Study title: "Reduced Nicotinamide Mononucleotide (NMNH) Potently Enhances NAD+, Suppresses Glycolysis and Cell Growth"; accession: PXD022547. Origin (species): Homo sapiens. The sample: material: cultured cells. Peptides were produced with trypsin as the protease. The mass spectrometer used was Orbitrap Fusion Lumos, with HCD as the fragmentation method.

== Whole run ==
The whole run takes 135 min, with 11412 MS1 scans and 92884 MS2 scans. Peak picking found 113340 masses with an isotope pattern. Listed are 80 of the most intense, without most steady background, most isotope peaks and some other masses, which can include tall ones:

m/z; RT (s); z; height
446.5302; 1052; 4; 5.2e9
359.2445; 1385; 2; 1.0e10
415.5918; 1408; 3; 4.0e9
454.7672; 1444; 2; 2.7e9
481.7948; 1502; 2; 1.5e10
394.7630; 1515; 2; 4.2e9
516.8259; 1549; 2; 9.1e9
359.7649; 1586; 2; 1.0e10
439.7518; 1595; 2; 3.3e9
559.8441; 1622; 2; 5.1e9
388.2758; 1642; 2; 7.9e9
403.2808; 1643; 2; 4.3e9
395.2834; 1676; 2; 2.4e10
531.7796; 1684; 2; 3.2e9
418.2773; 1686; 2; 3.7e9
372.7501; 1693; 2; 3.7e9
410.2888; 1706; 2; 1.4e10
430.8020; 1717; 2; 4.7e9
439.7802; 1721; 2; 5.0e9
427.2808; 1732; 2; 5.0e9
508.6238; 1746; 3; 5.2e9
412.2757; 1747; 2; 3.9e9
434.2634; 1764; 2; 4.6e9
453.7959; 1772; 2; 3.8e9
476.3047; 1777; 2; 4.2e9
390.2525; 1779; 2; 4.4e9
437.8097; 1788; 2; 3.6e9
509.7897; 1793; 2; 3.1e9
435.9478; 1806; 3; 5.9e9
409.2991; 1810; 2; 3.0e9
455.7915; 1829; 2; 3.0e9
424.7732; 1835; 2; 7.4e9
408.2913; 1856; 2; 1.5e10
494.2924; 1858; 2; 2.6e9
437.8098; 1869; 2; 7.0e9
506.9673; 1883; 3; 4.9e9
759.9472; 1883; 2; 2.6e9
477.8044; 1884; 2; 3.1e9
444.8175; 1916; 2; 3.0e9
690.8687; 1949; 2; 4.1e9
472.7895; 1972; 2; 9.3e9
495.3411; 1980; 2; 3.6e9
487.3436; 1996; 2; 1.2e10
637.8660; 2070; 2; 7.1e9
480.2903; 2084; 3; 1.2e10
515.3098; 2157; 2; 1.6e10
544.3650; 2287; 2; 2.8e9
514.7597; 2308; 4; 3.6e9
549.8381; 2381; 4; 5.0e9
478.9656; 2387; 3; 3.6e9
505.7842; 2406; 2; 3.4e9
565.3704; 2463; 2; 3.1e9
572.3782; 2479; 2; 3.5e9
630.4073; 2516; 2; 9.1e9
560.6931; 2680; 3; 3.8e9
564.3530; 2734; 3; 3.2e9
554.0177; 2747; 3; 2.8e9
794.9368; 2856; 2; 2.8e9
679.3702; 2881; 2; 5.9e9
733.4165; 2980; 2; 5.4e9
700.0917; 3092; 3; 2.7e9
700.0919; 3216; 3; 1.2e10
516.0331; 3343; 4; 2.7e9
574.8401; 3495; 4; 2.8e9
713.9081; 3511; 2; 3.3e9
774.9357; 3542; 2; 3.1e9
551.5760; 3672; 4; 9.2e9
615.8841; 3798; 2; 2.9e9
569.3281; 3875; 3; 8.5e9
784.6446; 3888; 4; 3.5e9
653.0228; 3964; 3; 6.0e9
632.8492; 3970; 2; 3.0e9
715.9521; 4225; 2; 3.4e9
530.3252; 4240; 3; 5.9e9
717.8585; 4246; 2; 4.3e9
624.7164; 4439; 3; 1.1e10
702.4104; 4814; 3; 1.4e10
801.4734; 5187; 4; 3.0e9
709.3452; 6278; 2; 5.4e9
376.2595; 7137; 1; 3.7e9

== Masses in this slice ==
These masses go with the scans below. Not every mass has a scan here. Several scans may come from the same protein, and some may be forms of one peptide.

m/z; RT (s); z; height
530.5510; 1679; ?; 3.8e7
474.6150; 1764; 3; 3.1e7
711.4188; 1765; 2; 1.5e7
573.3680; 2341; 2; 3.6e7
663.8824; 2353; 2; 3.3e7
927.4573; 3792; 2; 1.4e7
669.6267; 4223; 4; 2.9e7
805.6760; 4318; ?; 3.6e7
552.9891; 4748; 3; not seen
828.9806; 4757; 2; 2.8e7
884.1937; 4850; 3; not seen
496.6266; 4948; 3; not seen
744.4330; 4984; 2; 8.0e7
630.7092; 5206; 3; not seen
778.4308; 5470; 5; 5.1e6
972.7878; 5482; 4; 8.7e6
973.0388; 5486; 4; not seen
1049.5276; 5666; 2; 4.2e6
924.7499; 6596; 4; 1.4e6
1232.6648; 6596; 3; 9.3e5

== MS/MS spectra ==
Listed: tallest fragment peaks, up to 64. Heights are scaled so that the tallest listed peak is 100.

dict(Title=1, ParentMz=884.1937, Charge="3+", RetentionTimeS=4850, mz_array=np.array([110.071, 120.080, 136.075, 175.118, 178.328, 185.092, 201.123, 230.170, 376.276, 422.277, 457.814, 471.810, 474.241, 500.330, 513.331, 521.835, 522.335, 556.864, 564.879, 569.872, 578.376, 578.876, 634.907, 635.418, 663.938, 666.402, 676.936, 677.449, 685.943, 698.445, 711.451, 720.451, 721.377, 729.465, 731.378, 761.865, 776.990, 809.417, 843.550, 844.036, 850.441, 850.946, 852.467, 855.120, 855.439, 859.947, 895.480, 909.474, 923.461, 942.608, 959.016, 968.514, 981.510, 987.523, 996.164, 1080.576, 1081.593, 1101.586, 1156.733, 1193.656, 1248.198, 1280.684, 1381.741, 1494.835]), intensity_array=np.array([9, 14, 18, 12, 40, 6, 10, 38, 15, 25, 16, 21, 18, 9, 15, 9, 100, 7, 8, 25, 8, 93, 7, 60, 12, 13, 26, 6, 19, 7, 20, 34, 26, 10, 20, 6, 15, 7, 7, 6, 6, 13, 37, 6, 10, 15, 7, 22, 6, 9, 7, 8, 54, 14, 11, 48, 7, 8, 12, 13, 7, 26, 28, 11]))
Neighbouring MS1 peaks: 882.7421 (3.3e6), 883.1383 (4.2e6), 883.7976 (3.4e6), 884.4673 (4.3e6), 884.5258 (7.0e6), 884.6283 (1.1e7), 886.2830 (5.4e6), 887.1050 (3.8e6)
Match: (+229.16)-K(+229.16)AANVTLLTSLVEGEAVHLAR
Posterior probability: 99%
Source protein: Transcription factor AP-2-alpha (TFAP2A, P05549) (or a close relative)
Ions assigned: y1+ 175.118; y6+ 666.402; y8+ 852.467; y9+ 981.510; y10+ 1080.576; y11+ 1193.656; y12+ 1280.684; y13+ 1381.741; y14+ 1494.835; b4+ 843.550; b4++ 422.277; b5+ 942.608; b5++ 471.810; b6++ 522.335; b7+ 1156.733; b7++ 578.876; b8++ 635.418; b9++ 685.943; b10++ 729.465; b6-H2O++ 513.331; b7-H2O++ 569.872; b9-H2O++ 676.936; b10-H2O++ 720.451; b11-H2O++ 776.990; int. VT 201.123; Imm-H 110.071; whole tag 230.170

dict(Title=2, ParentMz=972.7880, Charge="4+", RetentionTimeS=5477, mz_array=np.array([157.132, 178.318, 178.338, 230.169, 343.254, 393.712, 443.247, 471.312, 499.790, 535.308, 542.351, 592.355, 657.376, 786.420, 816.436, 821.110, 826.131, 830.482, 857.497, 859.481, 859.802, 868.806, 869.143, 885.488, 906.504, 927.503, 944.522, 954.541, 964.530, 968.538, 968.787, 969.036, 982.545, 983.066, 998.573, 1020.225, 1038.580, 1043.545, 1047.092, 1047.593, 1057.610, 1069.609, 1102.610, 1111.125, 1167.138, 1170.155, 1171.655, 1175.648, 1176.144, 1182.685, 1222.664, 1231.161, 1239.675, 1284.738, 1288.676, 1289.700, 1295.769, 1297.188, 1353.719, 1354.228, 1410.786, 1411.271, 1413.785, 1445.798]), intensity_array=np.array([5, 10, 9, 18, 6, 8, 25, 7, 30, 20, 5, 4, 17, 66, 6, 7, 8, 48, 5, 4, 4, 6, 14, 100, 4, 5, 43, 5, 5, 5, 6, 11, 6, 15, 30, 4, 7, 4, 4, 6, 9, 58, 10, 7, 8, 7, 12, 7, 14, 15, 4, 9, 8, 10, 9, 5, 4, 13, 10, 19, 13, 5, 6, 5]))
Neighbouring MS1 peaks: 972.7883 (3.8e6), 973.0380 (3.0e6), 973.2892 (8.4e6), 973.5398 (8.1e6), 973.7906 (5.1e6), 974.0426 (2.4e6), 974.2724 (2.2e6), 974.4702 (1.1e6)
Match: (+229.16)-IQADEVIAILDQEQQGK(+229.16)HELNINPK(+229.16)DEL
Posterior probability: 99%
Source protein: Prolyl 3-hydroxylase 2 (P3H2, Q8IVL5)
Ions assigned: y5+ 830.482; y6+ 944.522; y7+ 1057.610; y8+ 1171.655; y9+ 1284.738; y10+ 1413.785; y12++ 954.541; y13++ 983.066; y14++ 1047.092; y15++ 1111.125; y16++ 1175.648; y17++ 1239.675; y18++ 1297.188; y19++ 1353.719; y21++ 1445.798; b1+ 343.254; b2+ 471.312; b3+ 542.351; b4+ 657.376; b5+ 786.420; b6+ 885.488; b7+ 998.573; b8+ 1069.609; b9+ 1182.685; b10+ 1295.769; b11+ 1410.786; b19+++ 868.806; b20+++ 906.504; b23+++ 1020.225; y6-NH3+ 927.503; y14-NH3++ 1038.580; y15-NH3++ 1102.610; y16-NH3++ 1167.138; y17-NH3++ 1231.161; y18-NH3++ 1288.676; a6+ 857.497; p-NH3++++ 968.538; whole tag 230.169; b19+++ isotope 869.143; p-NH3++++ isotope 968.787; p-NH3++++ 2nd isotope 969.036; y14++ isotope 1047.593; y16++ isotope 1176.144; y19++ isotope 1354.228

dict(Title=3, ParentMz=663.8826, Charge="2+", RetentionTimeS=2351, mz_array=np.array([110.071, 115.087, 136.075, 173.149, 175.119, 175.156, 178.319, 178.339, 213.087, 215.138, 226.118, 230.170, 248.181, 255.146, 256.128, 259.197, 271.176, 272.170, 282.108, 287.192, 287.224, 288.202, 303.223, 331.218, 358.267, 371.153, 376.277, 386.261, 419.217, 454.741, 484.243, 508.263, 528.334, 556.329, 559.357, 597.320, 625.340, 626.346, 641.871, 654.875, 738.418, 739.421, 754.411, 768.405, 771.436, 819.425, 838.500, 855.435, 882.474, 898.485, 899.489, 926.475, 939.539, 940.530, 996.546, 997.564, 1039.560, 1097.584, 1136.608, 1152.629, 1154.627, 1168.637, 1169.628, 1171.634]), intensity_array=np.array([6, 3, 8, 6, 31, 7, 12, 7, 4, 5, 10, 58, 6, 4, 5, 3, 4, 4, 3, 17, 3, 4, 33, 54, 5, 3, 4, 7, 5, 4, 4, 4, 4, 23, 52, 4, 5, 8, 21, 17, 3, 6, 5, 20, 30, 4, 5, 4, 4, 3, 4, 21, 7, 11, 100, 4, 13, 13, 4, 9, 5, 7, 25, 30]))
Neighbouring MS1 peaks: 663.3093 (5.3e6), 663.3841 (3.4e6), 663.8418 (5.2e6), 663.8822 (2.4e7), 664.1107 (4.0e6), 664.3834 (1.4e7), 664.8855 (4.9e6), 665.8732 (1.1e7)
Match: (+229.16)-TPQPDSALIR
Posterior probability: 99%
Source protein: Protoporphyrinogen oxidase (PPOX, P50336)
Ions assigned: y1+ 175.119; y2+ 288.202; y5+ 559.357; y7+ 771.436; y8+ 899.489; y9+ 996.546; b1+ 331.218; b3+ 556.329; b5+ 768.405; b6+ 855.435; b7+ 926.475; b8+ 1039.560; b9+ 1152.629; y2-NH3+ 271.176; y7-NH3+ 754.411; y8-NH3+ 882.474; a1+ 303.223; a3+ 528.334; a7+ 898.485; p-H2O++ 654.875; int. PD 213.087; int. PQ 226.118; int. PDSA 371.153; int. PDSALI 597.320; whole tag 230.170

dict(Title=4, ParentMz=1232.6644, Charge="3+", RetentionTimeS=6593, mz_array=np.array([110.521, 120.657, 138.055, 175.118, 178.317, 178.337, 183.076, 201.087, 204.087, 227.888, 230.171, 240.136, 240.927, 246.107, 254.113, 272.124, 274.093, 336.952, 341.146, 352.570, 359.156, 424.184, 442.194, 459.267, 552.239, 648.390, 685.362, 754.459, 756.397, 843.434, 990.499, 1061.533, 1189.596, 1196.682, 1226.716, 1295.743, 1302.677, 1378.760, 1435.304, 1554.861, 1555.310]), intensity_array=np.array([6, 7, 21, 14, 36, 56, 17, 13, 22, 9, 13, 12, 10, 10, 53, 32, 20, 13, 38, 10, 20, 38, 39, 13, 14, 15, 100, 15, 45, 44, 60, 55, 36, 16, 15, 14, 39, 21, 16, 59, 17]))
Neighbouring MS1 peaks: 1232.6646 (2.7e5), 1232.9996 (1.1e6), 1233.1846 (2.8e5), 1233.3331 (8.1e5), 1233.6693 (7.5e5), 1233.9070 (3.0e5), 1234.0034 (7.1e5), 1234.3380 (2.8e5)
Match: (+42.01)-ASASTQPAALSAEQAK(+229.16)VVLAEVIQAFSAPENAVR
Posterior probability: 90%
Source protein: Protein C10 (C12orf57, Q99622)
Ions assigned: y1+ 175.118; y4+ 459.267; y6+ 685.362; y7+ 756.397; y8+ 843.434; y9+ 990.499; y10+ 1061.533; y11+ 1189.596; y12+ 1302.677; y24++ 1378.760; y25++ 1435.304; b2+ 201.087; b3+ 272.124; b4+ 359.156; b2-H2O+ 183.076; b3-H2O+ 254.113; b4-H2O+ 341.146; b5-H2O+ 442.194; int. PAA 240.136; int. SAS 246.107; whole tag 230.171

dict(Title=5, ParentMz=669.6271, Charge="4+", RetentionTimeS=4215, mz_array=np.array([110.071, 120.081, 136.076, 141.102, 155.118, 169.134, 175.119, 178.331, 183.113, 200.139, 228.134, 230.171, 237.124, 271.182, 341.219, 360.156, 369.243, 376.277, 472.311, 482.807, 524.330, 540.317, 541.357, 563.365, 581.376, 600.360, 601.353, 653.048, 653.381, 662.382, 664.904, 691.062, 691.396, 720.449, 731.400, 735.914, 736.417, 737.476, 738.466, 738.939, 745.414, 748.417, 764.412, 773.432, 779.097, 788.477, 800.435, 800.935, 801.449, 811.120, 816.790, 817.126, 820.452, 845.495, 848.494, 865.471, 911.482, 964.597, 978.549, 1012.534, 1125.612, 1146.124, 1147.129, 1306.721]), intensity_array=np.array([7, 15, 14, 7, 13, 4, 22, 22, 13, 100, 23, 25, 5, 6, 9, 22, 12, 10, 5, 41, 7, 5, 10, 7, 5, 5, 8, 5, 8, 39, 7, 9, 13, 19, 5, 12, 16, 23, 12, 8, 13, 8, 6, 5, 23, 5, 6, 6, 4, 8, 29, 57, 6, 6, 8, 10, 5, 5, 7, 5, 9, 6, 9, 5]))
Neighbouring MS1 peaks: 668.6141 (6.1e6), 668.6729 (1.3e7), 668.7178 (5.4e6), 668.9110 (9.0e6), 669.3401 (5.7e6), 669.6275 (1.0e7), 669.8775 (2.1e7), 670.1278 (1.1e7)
Match: NILTYNK(+229.16)EFPFDVQPVPLRR
Posterior probability: 99%
Source protein: Axin interactor, dorsalization-associated protein (AIDA, Q96BJ3)
Ions assigned: y1+ 175.119; y4+ 541.357; y4++ 271.182; y6+ 737.476; y6++ 369.243; y8+ 964.597; y8++ 482.807; y9++ 540.317; y11++ 662.382; y12++ 735.914; y13++ 800.435; y14+++ 653.048; y15+++ 691.062; y16+++ 745.414; y17+++ 779.097; y18+++ 816.790; b2+ 228.134; b3+ 341.219; y4-NH3+ 524.330; y6-NH3+ 720.449; y11-NH3+ 1306.721; y11-H2O++ 653.381; a2+ 200.139; int. PFD 360.156; int. NK(+229.16) 472.311; int. PVPLR 563.365; int. NK(+229.16)E 601.353; int. TYNK(+229.16) 736.417; int. NK(+229.16)EF 748.417; int. YNK(+229.16)E 764.412; Imm-F 120.081; Imm-Y 136.076; whole tag 230.171; y15+++ isotope 691.396; y13++ isotope 800.935; y18+++ isotope 817.126

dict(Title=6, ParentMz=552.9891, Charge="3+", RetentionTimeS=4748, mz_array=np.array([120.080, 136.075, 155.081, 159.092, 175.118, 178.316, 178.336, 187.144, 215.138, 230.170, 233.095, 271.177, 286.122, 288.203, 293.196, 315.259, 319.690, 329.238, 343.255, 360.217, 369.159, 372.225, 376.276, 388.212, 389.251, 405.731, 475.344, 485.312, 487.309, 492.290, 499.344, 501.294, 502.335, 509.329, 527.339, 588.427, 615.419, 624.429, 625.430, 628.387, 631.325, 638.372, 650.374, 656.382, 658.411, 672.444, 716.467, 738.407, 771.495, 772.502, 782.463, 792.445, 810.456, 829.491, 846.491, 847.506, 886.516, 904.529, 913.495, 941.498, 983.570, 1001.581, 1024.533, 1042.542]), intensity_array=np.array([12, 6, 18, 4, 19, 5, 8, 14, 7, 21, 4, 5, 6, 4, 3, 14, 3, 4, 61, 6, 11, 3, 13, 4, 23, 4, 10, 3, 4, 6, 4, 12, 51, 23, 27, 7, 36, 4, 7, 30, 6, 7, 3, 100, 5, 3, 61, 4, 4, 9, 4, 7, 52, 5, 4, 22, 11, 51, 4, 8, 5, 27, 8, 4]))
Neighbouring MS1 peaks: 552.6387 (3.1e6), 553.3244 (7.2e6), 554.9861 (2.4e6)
Match: (+229.16)-LPSEPGMTLLTIR
Posterior probability: 99%
Source protein: Axin interactor, dorsalization-associated protein (AIDA, Q96BJ3)
Ions assigned: y1+ 175.118; y2+ 288.203; y3+ 389.251; y4+ 502.335; y5+ 615.419; y6+ 716.467; y7+ 847.506; y8+ 904.529; y9+ 1001.581; y9++ 501.294; b1+ 343.255; b3+ 527.339; b4+ 656.382; b6+ 810.456; b7+ 941.498; b8+ 1042.542; y2-NH3+ 271.177; y3-NH3+ 372.225; y4-NH3+ 485.312; y7-H2O+ 829.491; y8-H2O+ 886.516; y9-H2O+ 983.570; y9-H2O++ 492.290; b3-H2O+ 509.329; b4-H2O+ 638.372; b6-H2O+ 792.445; b8-H2O+ 1024.533; a1+ 315.259; a3+ 499.344; a4+ 628.387; a6+ 782.463; a7+ 913.495; int. PG 155.081; int. TL-CO 187.144; int. TL 215.138; int. MT 233.095; int. PGM 286.122; whole tag 230.170

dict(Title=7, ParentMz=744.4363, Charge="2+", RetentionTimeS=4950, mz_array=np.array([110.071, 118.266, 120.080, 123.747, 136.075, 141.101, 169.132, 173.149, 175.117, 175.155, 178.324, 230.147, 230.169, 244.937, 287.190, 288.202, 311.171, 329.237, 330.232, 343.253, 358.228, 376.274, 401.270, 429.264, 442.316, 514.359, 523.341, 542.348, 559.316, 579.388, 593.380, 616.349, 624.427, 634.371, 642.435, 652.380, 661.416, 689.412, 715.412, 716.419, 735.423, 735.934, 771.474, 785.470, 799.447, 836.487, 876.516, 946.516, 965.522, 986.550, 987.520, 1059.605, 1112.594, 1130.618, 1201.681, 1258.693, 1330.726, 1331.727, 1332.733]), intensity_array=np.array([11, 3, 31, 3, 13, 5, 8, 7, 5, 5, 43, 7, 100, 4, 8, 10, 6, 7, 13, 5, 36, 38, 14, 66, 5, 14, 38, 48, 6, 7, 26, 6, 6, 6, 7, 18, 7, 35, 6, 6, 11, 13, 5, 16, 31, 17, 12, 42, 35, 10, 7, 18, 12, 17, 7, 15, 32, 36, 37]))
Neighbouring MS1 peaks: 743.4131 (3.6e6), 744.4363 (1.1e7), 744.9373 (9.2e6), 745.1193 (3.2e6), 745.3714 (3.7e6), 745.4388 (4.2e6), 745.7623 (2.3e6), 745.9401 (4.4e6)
Match: (+229.16)-GAAIFFEFK(+229.16)
Posterior probability: 99%
Source protein: Axin interactor, dorsalization-associated protein (AIDA, Q96BJ3)
Ions assigned: y1+ 376.274; y2+ 523.341; y3+ 652.380; y4+ 799.447; y5+ 946.516; y6+ 1059.605; y8+ 1201.681; b1+ 287.190; b2+ 358.228; b3+ 429.264; b4+ 542.348; b5+ 689.412; b6+ 836.487; b7+ 965.522; b8+ 1112.594; y3-H2O+ 634.371; a2+ 330.232; a3+ 401.270; a5+ 661.416; p-H2O++ 735.423; Imm-F 120.080; whole tag 230.169

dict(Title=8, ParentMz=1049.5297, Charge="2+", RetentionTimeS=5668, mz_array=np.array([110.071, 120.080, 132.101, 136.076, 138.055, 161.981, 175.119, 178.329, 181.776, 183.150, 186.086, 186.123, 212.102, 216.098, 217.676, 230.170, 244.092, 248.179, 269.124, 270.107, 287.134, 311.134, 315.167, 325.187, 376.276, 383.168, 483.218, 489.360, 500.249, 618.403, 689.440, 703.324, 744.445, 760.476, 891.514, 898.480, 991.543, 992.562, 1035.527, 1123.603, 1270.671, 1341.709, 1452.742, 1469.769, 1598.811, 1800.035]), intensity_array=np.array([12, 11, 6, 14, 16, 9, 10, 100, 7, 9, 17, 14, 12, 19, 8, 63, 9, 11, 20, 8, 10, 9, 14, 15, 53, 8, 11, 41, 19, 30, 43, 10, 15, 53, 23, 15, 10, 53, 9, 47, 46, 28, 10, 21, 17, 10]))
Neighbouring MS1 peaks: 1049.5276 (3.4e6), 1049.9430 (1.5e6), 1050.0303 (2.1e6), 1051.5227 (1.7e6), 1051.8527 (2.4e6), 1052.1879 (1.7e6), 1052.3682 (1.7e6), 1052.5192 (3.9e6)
Match: NATNVEQAFMTMAAEIK(+229.16)
Posterior probability: 99%
Source protein: Ras-related protein Rab-1B (RAB1B, Q9H0U4) (or a close relative)
Ions assigned: y1+ 376.276; y2+ 489.360; y3+ 618.403; y4+ 689.440; y5+ 760.476; y6+ 891.514; y7+ 992.562; y8+ 1123.603; y9+ 1270.671; y10+ 1341.709; y11+ 1469.769; y12+ 1598.811; b2+ 186.086; b3+ 287.134; b5+ 500.249; y11-NH3+ 1452.742; b3-H2O+ 269.124; b3-NH3+ 270.107; b4-H2O+ 383.168; b5-NH3+ 483.218; int. TN 216.098; int. TNV 315.167; Imm-F 120.080; whole tag 230.170

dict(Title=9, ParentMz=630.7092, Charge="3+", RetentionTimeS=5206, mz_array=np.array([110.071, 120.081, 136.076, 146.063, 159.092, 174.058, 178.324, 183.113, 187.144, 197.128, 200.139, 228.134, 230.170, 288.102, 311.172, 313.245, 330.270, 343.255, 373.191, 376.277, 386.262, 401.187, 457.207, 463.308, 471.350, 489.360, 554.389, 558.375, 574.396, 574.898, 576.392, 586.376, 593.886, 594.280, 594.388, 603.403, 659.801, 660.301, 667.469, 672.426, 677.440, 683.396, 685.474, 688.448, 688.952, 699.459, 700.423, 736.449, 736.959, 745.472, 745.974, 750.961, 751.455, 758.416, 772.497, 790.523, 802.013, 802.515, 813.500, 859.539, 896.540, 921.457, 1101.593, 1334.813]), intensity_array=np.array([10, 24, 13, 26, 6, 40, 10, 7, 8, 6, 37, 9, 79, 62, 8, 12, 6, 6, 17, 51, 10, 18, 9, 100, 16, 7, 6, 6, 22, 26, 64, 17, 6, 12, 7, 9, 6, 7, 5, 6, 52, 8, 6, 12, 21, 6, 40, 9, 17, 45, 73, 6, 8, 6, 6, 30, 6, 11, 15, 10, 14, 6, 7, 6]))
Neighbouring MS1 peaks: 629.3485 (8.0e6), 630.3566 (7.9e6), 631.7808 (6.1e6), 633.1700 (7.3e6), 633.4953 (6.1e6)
Match: (+42.01)-MNINDLK(+229.16)LTLSK(+229.16)
Posterior probability: 99%
Source protein: UDP-N-acetylhexosamine pyrophosphorylase (UAP1, Q16222)
Ions assigned: y1+ 376.277; y2+ 463.308; y3+ 576.392; y4+ 677.440; y5+ 790.523; y6++ 574.396; y8++ 688.448; y9++ 745.472; y10++ 802.013; b1+ 174.058; b2+ 288.102; b3+ 401.187; y9-NH3++ 736.959; a1+ 146.063; a3+ 373.191; int. NI-CO 200.139; int. NI 228.134; int. NIND 457.207; int. LK(+229.16) 471.350; int. DLK(+229.16) 586.376; int. DLK(+229.16)L 699.459; int. NDLK(+229.16) 700.423; whole tag 230.170; y6++ isotope 574.898; y9++ isotope 745.974

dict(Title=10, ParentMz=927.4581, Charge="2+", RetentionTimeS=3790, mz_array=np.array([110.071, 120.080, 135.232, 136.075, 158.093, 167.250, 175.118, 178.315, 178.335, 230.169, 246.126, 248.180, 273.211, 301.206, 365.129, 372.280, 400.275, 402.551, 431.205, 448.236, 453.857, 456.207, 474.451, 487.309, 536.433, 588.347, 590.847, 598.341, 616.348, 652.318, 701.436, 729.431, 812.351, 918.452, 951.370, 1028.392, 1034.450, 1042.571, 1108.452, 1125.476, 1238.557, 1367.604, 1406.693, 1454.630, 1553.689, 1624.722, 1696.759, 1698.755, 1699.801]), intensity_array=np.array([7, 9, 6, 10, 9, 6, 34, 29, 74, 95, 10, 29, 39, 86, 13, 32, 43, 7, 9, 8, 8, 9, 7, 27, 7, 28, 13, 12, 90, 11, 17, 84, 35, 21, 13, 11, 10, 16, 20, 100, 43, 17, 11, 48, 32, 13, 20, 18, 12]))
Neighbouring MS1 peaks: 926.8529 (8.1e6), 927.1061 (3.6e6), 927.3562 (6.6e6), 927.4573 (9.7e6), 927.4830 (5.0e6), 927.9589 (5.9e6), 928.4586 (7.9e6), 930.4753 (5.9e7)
Match: (+229.16)-AVSELPSEC(+57.02)GFC(+57.02)LR
Posterior probability: 99%
Source protein: Zinc finger TRAF-type-containing protein 1 (ZFTRAF1, P0DTL6)
Ions assigned: y1+ 175.118; y3+ 448.236; y5+ 652.318; y6+ 812.351; y9+ 1125.476; y10+ 1238.557; y11+ 1367.604; y12+ 1454.630; y13+ 1553.689; b1+ 301.206; b2+ 400.275; b3+ 487.309; b4+ 616.348; b5+ 729.431; b8+ 1042.571; b11+ 1406.693; y1-NH3+ 158.093; y3-NH3+ 431.205; y9-NH3+ 1108.452; b4-H2O+ 598.341; a1+ 273.211; a2+ 372.280; a5+ 701.436; p-H2O++ 918.452; int. C(+57.02)GF 365.129; Imm-F 120.080; whole tag 230.169

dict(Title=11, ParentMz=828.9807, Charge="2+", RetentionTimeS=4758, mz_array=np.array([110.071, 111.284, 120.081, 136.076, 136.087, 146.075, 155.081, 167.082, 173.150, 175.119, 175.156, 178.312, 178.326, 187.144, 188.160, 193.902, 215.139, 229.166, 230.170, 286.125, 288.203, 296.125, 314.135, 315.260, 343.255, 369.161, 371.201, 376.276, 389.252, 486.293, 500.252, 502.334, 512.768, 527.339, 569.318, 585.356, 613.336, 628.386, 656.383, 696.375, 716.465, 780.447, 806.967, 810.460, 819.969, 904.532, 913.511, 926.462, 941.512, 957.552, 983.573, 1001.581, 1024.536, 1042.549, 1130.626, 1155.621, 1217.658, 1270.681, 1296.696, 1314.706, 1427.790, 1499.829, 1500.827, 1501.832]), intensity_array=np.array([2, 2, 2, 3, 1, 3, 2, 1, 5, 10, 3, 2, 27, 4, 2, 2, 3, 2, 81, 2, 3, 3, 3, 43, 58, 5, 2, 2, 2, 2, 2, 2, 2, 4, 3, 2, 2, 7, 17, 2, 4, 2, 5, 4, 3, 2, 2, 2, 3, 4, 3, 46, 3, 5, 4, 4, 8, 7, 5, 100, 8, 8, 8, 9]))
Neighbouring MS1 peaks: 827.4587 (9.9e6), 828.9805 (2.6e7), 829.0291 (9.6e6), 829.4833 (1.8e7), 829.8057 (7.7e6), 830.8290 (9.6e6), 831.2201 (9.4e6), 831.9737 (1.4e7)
Same neutral mass as scan 6, in a different charge state and at about the same time. The peaks in common include that scan's b8+, y1+, y2+, y3+, y4+, y6+, y8+ and y9+.
Match: (+229.16)-LPSEPGMTLLTIR
Posterior probability: 99%
Source protein: Axin interactor, dorsalization-associated protein (AIDA, Q96BJ3)
Ions assigned: y1+ 175.119; y2+ 288.203; y3+ 389.252; y4+ 502.334; y6+ 716.465; y8+ 904.532; y9+ 1001.581; y10+ 1130.626; y11+ 1217.658; y12+ 1314.706; b1+ 343.255; b3+ 527.339; b4+ 656.383; b6+ 810.460; b7+ 941.512; b8+ 1042.549; b9+ 1155.621; y9-H2O+ 983.573; y12-H2O+ 1296.696; b8-H2O+ 1024.536; a1+ 315.260; a4+ 628.386; p-H2O++ 819.969; int. PG 155.081; int. TL-CO 187.144; int. TL 215.139; int. PSE-H2O 296.125; int. PSE 314.135; int. PGMTL 500.252; int. PGMTLL 613.336; whole tag 230.170

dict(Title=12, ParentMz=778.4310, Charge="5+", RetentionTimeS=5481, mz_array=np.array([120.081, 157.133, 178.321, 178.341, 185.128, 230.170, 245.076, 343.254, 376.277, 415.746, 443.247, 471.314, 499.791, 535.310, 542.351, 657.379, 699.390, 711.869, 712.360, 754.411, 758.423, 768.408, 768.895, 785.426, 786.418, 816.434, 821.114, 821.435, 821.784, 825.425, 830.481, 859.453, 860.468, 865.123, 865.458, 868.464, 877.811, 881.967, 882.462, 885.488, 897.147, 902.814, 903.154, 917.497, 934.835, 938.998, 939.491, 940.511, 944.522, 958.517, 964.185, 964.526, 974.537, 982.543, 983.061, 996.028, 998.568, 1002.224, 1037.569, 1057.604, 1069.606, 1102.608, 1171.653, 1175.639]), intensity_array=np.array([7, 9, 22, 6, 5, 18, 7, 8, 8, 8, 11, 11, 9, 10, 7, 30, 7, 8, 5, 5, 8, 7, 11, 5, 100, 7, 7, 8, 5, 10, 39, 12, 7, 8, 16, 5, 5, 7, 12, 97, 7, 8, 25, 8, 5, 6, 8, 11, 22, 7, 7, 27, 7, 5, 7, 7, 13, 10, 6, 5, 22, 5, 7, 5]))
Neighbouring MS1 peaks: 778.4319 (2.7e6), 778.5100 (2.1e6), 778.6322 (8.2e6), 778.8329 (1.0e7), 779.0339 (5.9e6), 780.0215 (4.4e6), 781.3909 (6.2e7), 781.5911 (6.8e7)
Same neutral mass as scan 2, in a different charge state and at about the same time. Recurring here: scan 2's b7+, b8+, y5+, y6+, y7+, y8+, y13++ and y16++.
Match: (+229.16)-IQADEVIAILDQEQQGK(+229.16)HELNINPK(+229.16)DEL
Posterior probability: 99%
Source protein: Prolyl 3-hydroxylase 2 (P3H2, Q8IVL5)
Ions assigned: y5+ 830.481; y5++ 415.746; y6+ 944.522; y7+ 1057.604; y8+ 1171.653; y13++ 983.061; y16++ 1175.639; y18+++ 865.123; y19+++ 902.814; y20+++ 940.511; y21+++ 964.185; b1+ 343.254; b2+ 471.314; b3+ 542.351; b4+ 657.379; b5+ 786.418; b6+ 885.488; b7+ 998.568; b8+ 1069.606; y13-NH3++ 974.537; y15-NH3++ 1102.608; b5-H2O+ 768.408; b6-NH3+ 868.464; a5+ 758.423; int. IA-CO 157.133; int. IA 185.128; int. DE 245.076; int. PK(+229.16)DE 699.390; whole tag 230.170; y18+++ isotope 865.458; y19+++ isotope 903.154

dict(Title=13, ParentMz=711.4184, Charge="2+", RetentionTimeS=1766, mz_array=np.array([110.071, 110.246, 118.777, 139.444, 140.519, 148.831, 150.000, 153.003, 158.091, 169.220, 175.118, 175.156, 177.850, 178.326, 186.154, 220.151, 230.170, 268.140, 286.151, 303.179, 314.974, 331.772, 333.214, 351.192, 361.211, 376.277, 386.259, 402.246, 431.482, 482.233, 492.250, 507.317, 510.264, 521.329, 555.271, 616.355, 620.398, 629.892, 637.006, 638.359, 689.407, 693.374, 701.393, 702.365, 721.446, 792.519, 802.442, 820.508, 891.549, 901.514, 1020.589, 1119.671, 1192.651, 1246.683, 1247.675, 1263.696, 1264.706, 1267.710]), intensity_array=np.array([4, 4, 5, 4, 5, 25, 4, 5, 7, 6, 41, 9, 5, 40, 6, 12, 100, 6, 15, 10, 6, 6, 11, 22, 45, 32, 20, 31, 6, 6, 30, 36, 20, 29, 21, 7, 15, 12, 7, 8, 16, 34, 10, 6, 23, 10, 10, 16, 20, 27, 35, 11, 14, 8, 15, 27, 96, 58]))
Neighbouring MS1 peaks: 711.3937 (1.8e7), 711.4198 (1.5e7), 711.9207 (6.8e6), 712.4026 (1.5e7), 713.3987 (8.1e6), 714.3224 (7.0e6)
Match: YK(+229.16)VTVAEVQR
Posterior probability: 99%
Source protein: Transcription factor AP-2-alpha (TFAP2A, P05549) (or a close relative)
Ions assigned: y1+ 175.118; y2+ 303.179; y3+ 402.246; y6+ 701.393; y7+ 802.442; y8+ 901.514; y9++ 629.892; b2+ 521.329; b3+ 620.398; b4+ 721.446; b5+ 820.508; b6+ 891.549; b7+ 1020.589; b8+ 1119.671; y1-NH3+ 158.091; y2-NH3+ 286.151; a5+ 792.519; whole tag 230.170

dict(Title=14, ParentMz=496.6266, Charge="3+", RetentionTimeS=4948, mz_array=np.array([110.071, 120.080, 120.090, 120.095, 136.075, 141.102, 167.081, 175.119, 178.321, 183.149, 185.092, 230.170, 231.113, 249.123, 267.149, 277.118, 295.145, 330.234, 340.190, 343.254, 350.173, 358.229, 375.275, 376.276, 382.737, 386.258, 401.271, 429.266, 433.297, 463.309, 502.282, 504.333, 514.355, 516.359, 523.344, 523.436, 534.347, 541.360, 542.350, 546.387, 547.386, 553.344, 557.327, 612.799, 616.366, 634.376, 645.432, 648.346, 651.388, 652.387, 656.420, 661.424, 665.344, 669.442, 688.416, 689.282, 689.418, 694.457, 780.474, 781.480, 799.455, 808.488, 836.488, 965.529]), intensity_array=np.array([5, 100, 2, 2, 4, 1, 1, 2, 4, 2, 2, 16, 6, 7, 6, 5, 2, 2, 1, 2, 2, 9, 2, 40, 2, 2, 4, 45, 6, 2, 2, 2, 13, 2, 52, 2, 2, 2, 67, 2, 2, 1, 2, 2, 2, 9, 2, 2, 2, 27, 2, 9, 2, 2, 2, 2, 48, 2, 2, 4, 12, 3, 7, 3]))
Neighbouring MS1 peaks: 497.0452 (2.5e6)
Same neutral mass as scan 7, at another charge and at about the same time. Recurring here: that scan's b4+, b5+, b6+, b7+, y1+, y2+, y3+ and y4+.
Match: (+229.16)-GAAIFFEFK(+229.16)
Posterior probability: 99%
Source protein: Axin interactor, dorsalization-associated protein (AIDA, Q96BJ3)
Ions assigned: y1+ 376.276; y2+ 523.344; y3+ 652.387; y4+ 799.455; b2+ 358.229; b3+ 429.266; b4+ 542.350; b5+ 689.418; b6+ 836.488; b7+ 965.529; y3-H2O+ 634.376; a2+ 330.234; a3+ 401.271; a4+ 514.355; a5+ 661.424; a6+ 808.488; int. FE-CO 249.123; int. FF-CO 267.149; int. FE 277.118; int. FF 295.145; Imm-F 120.080; whole tag 230.170

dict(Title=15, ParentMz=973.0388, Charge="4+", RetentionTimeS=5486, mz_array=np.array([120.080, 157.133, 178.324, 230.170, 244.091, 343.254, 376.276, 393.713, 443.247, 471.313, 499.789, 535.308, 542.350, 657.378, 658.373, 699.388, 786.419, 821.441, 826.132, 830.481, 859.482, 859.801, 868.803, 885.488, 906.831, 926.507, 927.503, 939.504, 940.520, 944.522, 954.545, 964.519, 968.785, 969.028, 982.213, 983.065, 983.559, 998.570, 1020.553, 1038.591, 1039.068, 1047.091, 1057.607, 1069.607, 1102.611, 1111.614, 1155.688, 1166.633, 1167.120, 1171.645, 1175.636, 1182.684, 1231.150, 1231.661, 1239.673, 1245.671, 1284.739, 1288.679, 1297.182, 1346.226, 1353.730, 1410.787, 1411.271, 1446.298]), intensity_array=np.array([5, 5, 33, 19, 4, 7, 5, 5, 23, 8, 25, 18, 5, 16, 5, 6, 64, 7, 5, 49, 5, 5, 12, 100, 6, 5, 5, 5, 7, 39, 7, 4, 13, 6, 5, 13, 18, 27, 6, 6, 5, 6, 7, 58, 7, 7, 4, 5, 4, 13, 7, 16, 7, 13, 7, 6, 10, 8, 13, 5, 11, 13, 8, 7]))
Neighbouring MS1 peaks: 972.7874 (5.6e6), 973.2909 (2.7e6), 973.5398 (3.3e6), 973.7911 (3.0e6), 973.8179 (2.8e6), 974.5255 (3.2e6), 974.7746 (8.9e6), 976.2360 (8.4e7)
Match: (+229.16)-IQADEVIAILDQEQQGK(+229.16)HELNINPK(+229.16)DEL with an M+1 precursor
Posterior probability: 99%
Source protein: Prolyl 3-hydroxylase 2 (P3H2, Q8IVL5)
Ions assigned: y5+ 830.481; y6+ 944.522; y7+ 1057.607; y8+ 1171.645; y9+ 1284.739; y12++ 954.545; y13++ 983.065; y14++ 1047.091; y16++ 1175.636; y17++ 1239.673; y18++ 1297.182; y19++ 1353.730; y20+++ 940.520; b1+ 343.254; b2+ 471.313; b3+ 542.350; b4+ 657.378; b5+ 786.419; b6+ 885.488; b7+ 998.570; b8+ 1069.607; b9+ 1182.684; b11+ 1410.787; b19+++ 868.803; b22+++ 982.213; y6-H2O+ 926.507; y6-NH3+ 927.503; y14-NH3++ 1038.591; y15-NH3++ 1102.611; y16-H2O++ 1166.633; y16-NH3++ 1167.120; y17-NH3++ 1231.150; y18-NH3++ 1288.679; int. DQ 244.091; int. PK(+229.16)DE 699.388; whole tag 230.170; y13++ isotope 983.559; y17-NH3++ isotope 1231.661

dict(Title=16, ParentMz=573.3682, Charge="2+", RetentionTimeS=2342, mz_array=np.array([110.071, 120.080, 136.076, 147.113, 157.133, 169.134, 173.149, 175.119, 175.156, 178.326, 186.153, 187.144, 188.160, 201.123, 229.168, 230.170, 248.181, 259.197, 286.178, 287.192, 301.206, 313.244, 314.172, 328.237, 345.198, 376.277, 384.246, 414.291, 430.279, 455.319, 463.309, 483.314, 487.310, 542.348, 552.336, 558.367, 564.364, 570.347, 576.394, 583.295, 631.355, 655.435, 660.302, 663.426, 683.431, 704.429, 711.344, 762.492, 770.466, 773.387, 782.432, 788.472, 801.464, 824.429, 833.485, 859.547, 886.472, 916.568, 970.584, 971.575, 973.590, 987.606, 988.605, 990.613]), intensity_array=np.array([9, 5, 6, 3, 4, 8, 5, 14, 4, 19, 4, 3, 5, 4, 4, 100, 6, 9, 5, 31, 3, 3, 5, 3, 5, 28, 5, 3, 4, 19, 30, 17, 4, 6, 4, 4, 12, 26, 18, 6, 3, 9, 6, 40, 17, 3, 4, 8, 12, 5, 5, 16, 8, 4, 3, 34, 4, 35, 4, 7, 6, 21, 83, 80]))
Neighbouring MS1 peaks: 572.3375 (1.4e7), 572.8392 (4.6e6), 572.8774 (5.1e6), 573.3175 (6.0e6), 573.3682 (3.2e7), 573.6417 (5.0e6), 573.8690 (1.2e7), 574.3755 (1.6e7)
Match: (+229.16)-GPVSLSK(+229.16)
Posterior probability: 99%
Source protein: Transcription factor AP-2-alpha (TFAP2A, P05549)
Ions assigned: y1+ 376.277; y2+ 463.309; y3+ 576.394; y4+ 663.426; y5+ 762.492; y6+ 859.547; y6++ 430.279; b1+ 287.192; b2+ 384.246; b3+ 483.314; b4+ 570.347; b5+ 683.431; b6+ 770.466; b4-H2O+ 552.336; a1+ 259.197; a3+ 455.319; a4+ 542.348; a5+ 655.435; p-H2O++ 564.364; whole tag 230.170

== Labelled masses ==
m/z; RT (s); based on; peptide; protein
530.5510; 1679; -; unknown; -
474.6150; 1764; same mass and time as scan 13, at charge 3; YK(+229.16)VTVAEVQR; TFAP2A (or a close relative)
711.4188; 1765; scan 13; YK(+229.16)VTVAEVQR; TFAP2A (or a close relative)
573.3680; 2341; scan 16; (+229.16)-GPVSLSK(+229.16); TFAP2A
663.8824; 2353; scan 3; (+229.16)-TPQPDSALIR; PPOX
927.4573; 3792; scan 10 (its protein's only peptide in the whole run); (+229.16)-AVSELPSEC(+57.02)GFC(+57.02)LR; ZFTRAF1 (rests on one peptide)
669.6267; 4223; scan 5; NILTYNK(+229.16)EFPFDVQPVPLRR; AIDA
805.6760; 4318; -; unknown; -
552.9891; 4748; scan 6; (+229.16)-LPSEPGMTLLTIR; AIDA
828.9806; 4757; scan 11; (+229.16)-LPSEPGMTLLTIR; AIDA
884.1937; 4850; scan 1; (+229.16)-K(+229.16)AANVTLLTSLVEGEAVHLAR; TFAP2A (or a close relative)
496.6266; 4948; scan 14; (+229.16)-GAAIFFEFK(+229.16); AIDA
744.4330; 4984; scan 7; (+229.16)-GAAIFFEFK(+229.16); AIDA
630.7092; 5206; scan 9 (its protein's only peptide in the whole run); (+42.01)-MNINDLK(+229.16)LTLSK(+229.16); UAP1 (rests on one peptide)
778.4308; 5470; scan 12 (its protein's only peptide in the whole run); (+229.16)-IQADEVIAILDQEQQGK(+229.16)HELNINPK(+229.16)DEL; P3H2 (rests on one peptide)
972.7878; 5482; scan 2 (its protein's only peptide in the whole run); (+229.16)-IQADEVIAILDQEQQGK(+229.16)HELNINPK(+229.16)DEL; P3H2 (rests on one peptide)
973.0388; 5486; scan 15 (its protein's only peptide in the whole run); (+229.16)-IQADEVIAILDQEQQGK(+229.16)HELNINPK(+229.16)DEL with an M+1 precursor; P3H2 (rests on one peptide)
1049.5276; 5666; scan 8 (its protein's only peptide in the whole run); NATNVEQAFMTMAAEIK(+229.16); RAB1B (or a close relative) (rests on one peptide)
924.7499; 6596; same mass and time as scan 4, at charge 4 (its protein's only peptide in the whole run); (+42.01)-ASASTQPAALSAEQAK(+229.16)VVLAEVIQAFSAPENAVR; C12orf57 (rests on one peptide)
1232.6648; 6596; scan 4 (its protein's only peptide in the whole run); (+42.01)-ASASTQPAALSAEQAK(+229.16)VVLAEVIQAFSAPENAVR; C12orf57 (rests on one peptide)

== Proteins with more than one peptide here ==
- Scans 1, 13 and 16: 3 peptides of Transcription factor AP-2-alpha (TFAP2A, P05549). These scans cover residues 178-184, 227-236 and 282-302 of its 437 residues. 2 of the peptides could also come from a close relative.
- Scans 5, 6, 7, 11 and 14: 3 peptides of Axin interactor, dorsalization-associated protein (AIDA, Q96BJ3). These scans cover residues 100-119, 160-172 and 236-244 of its 306 residues.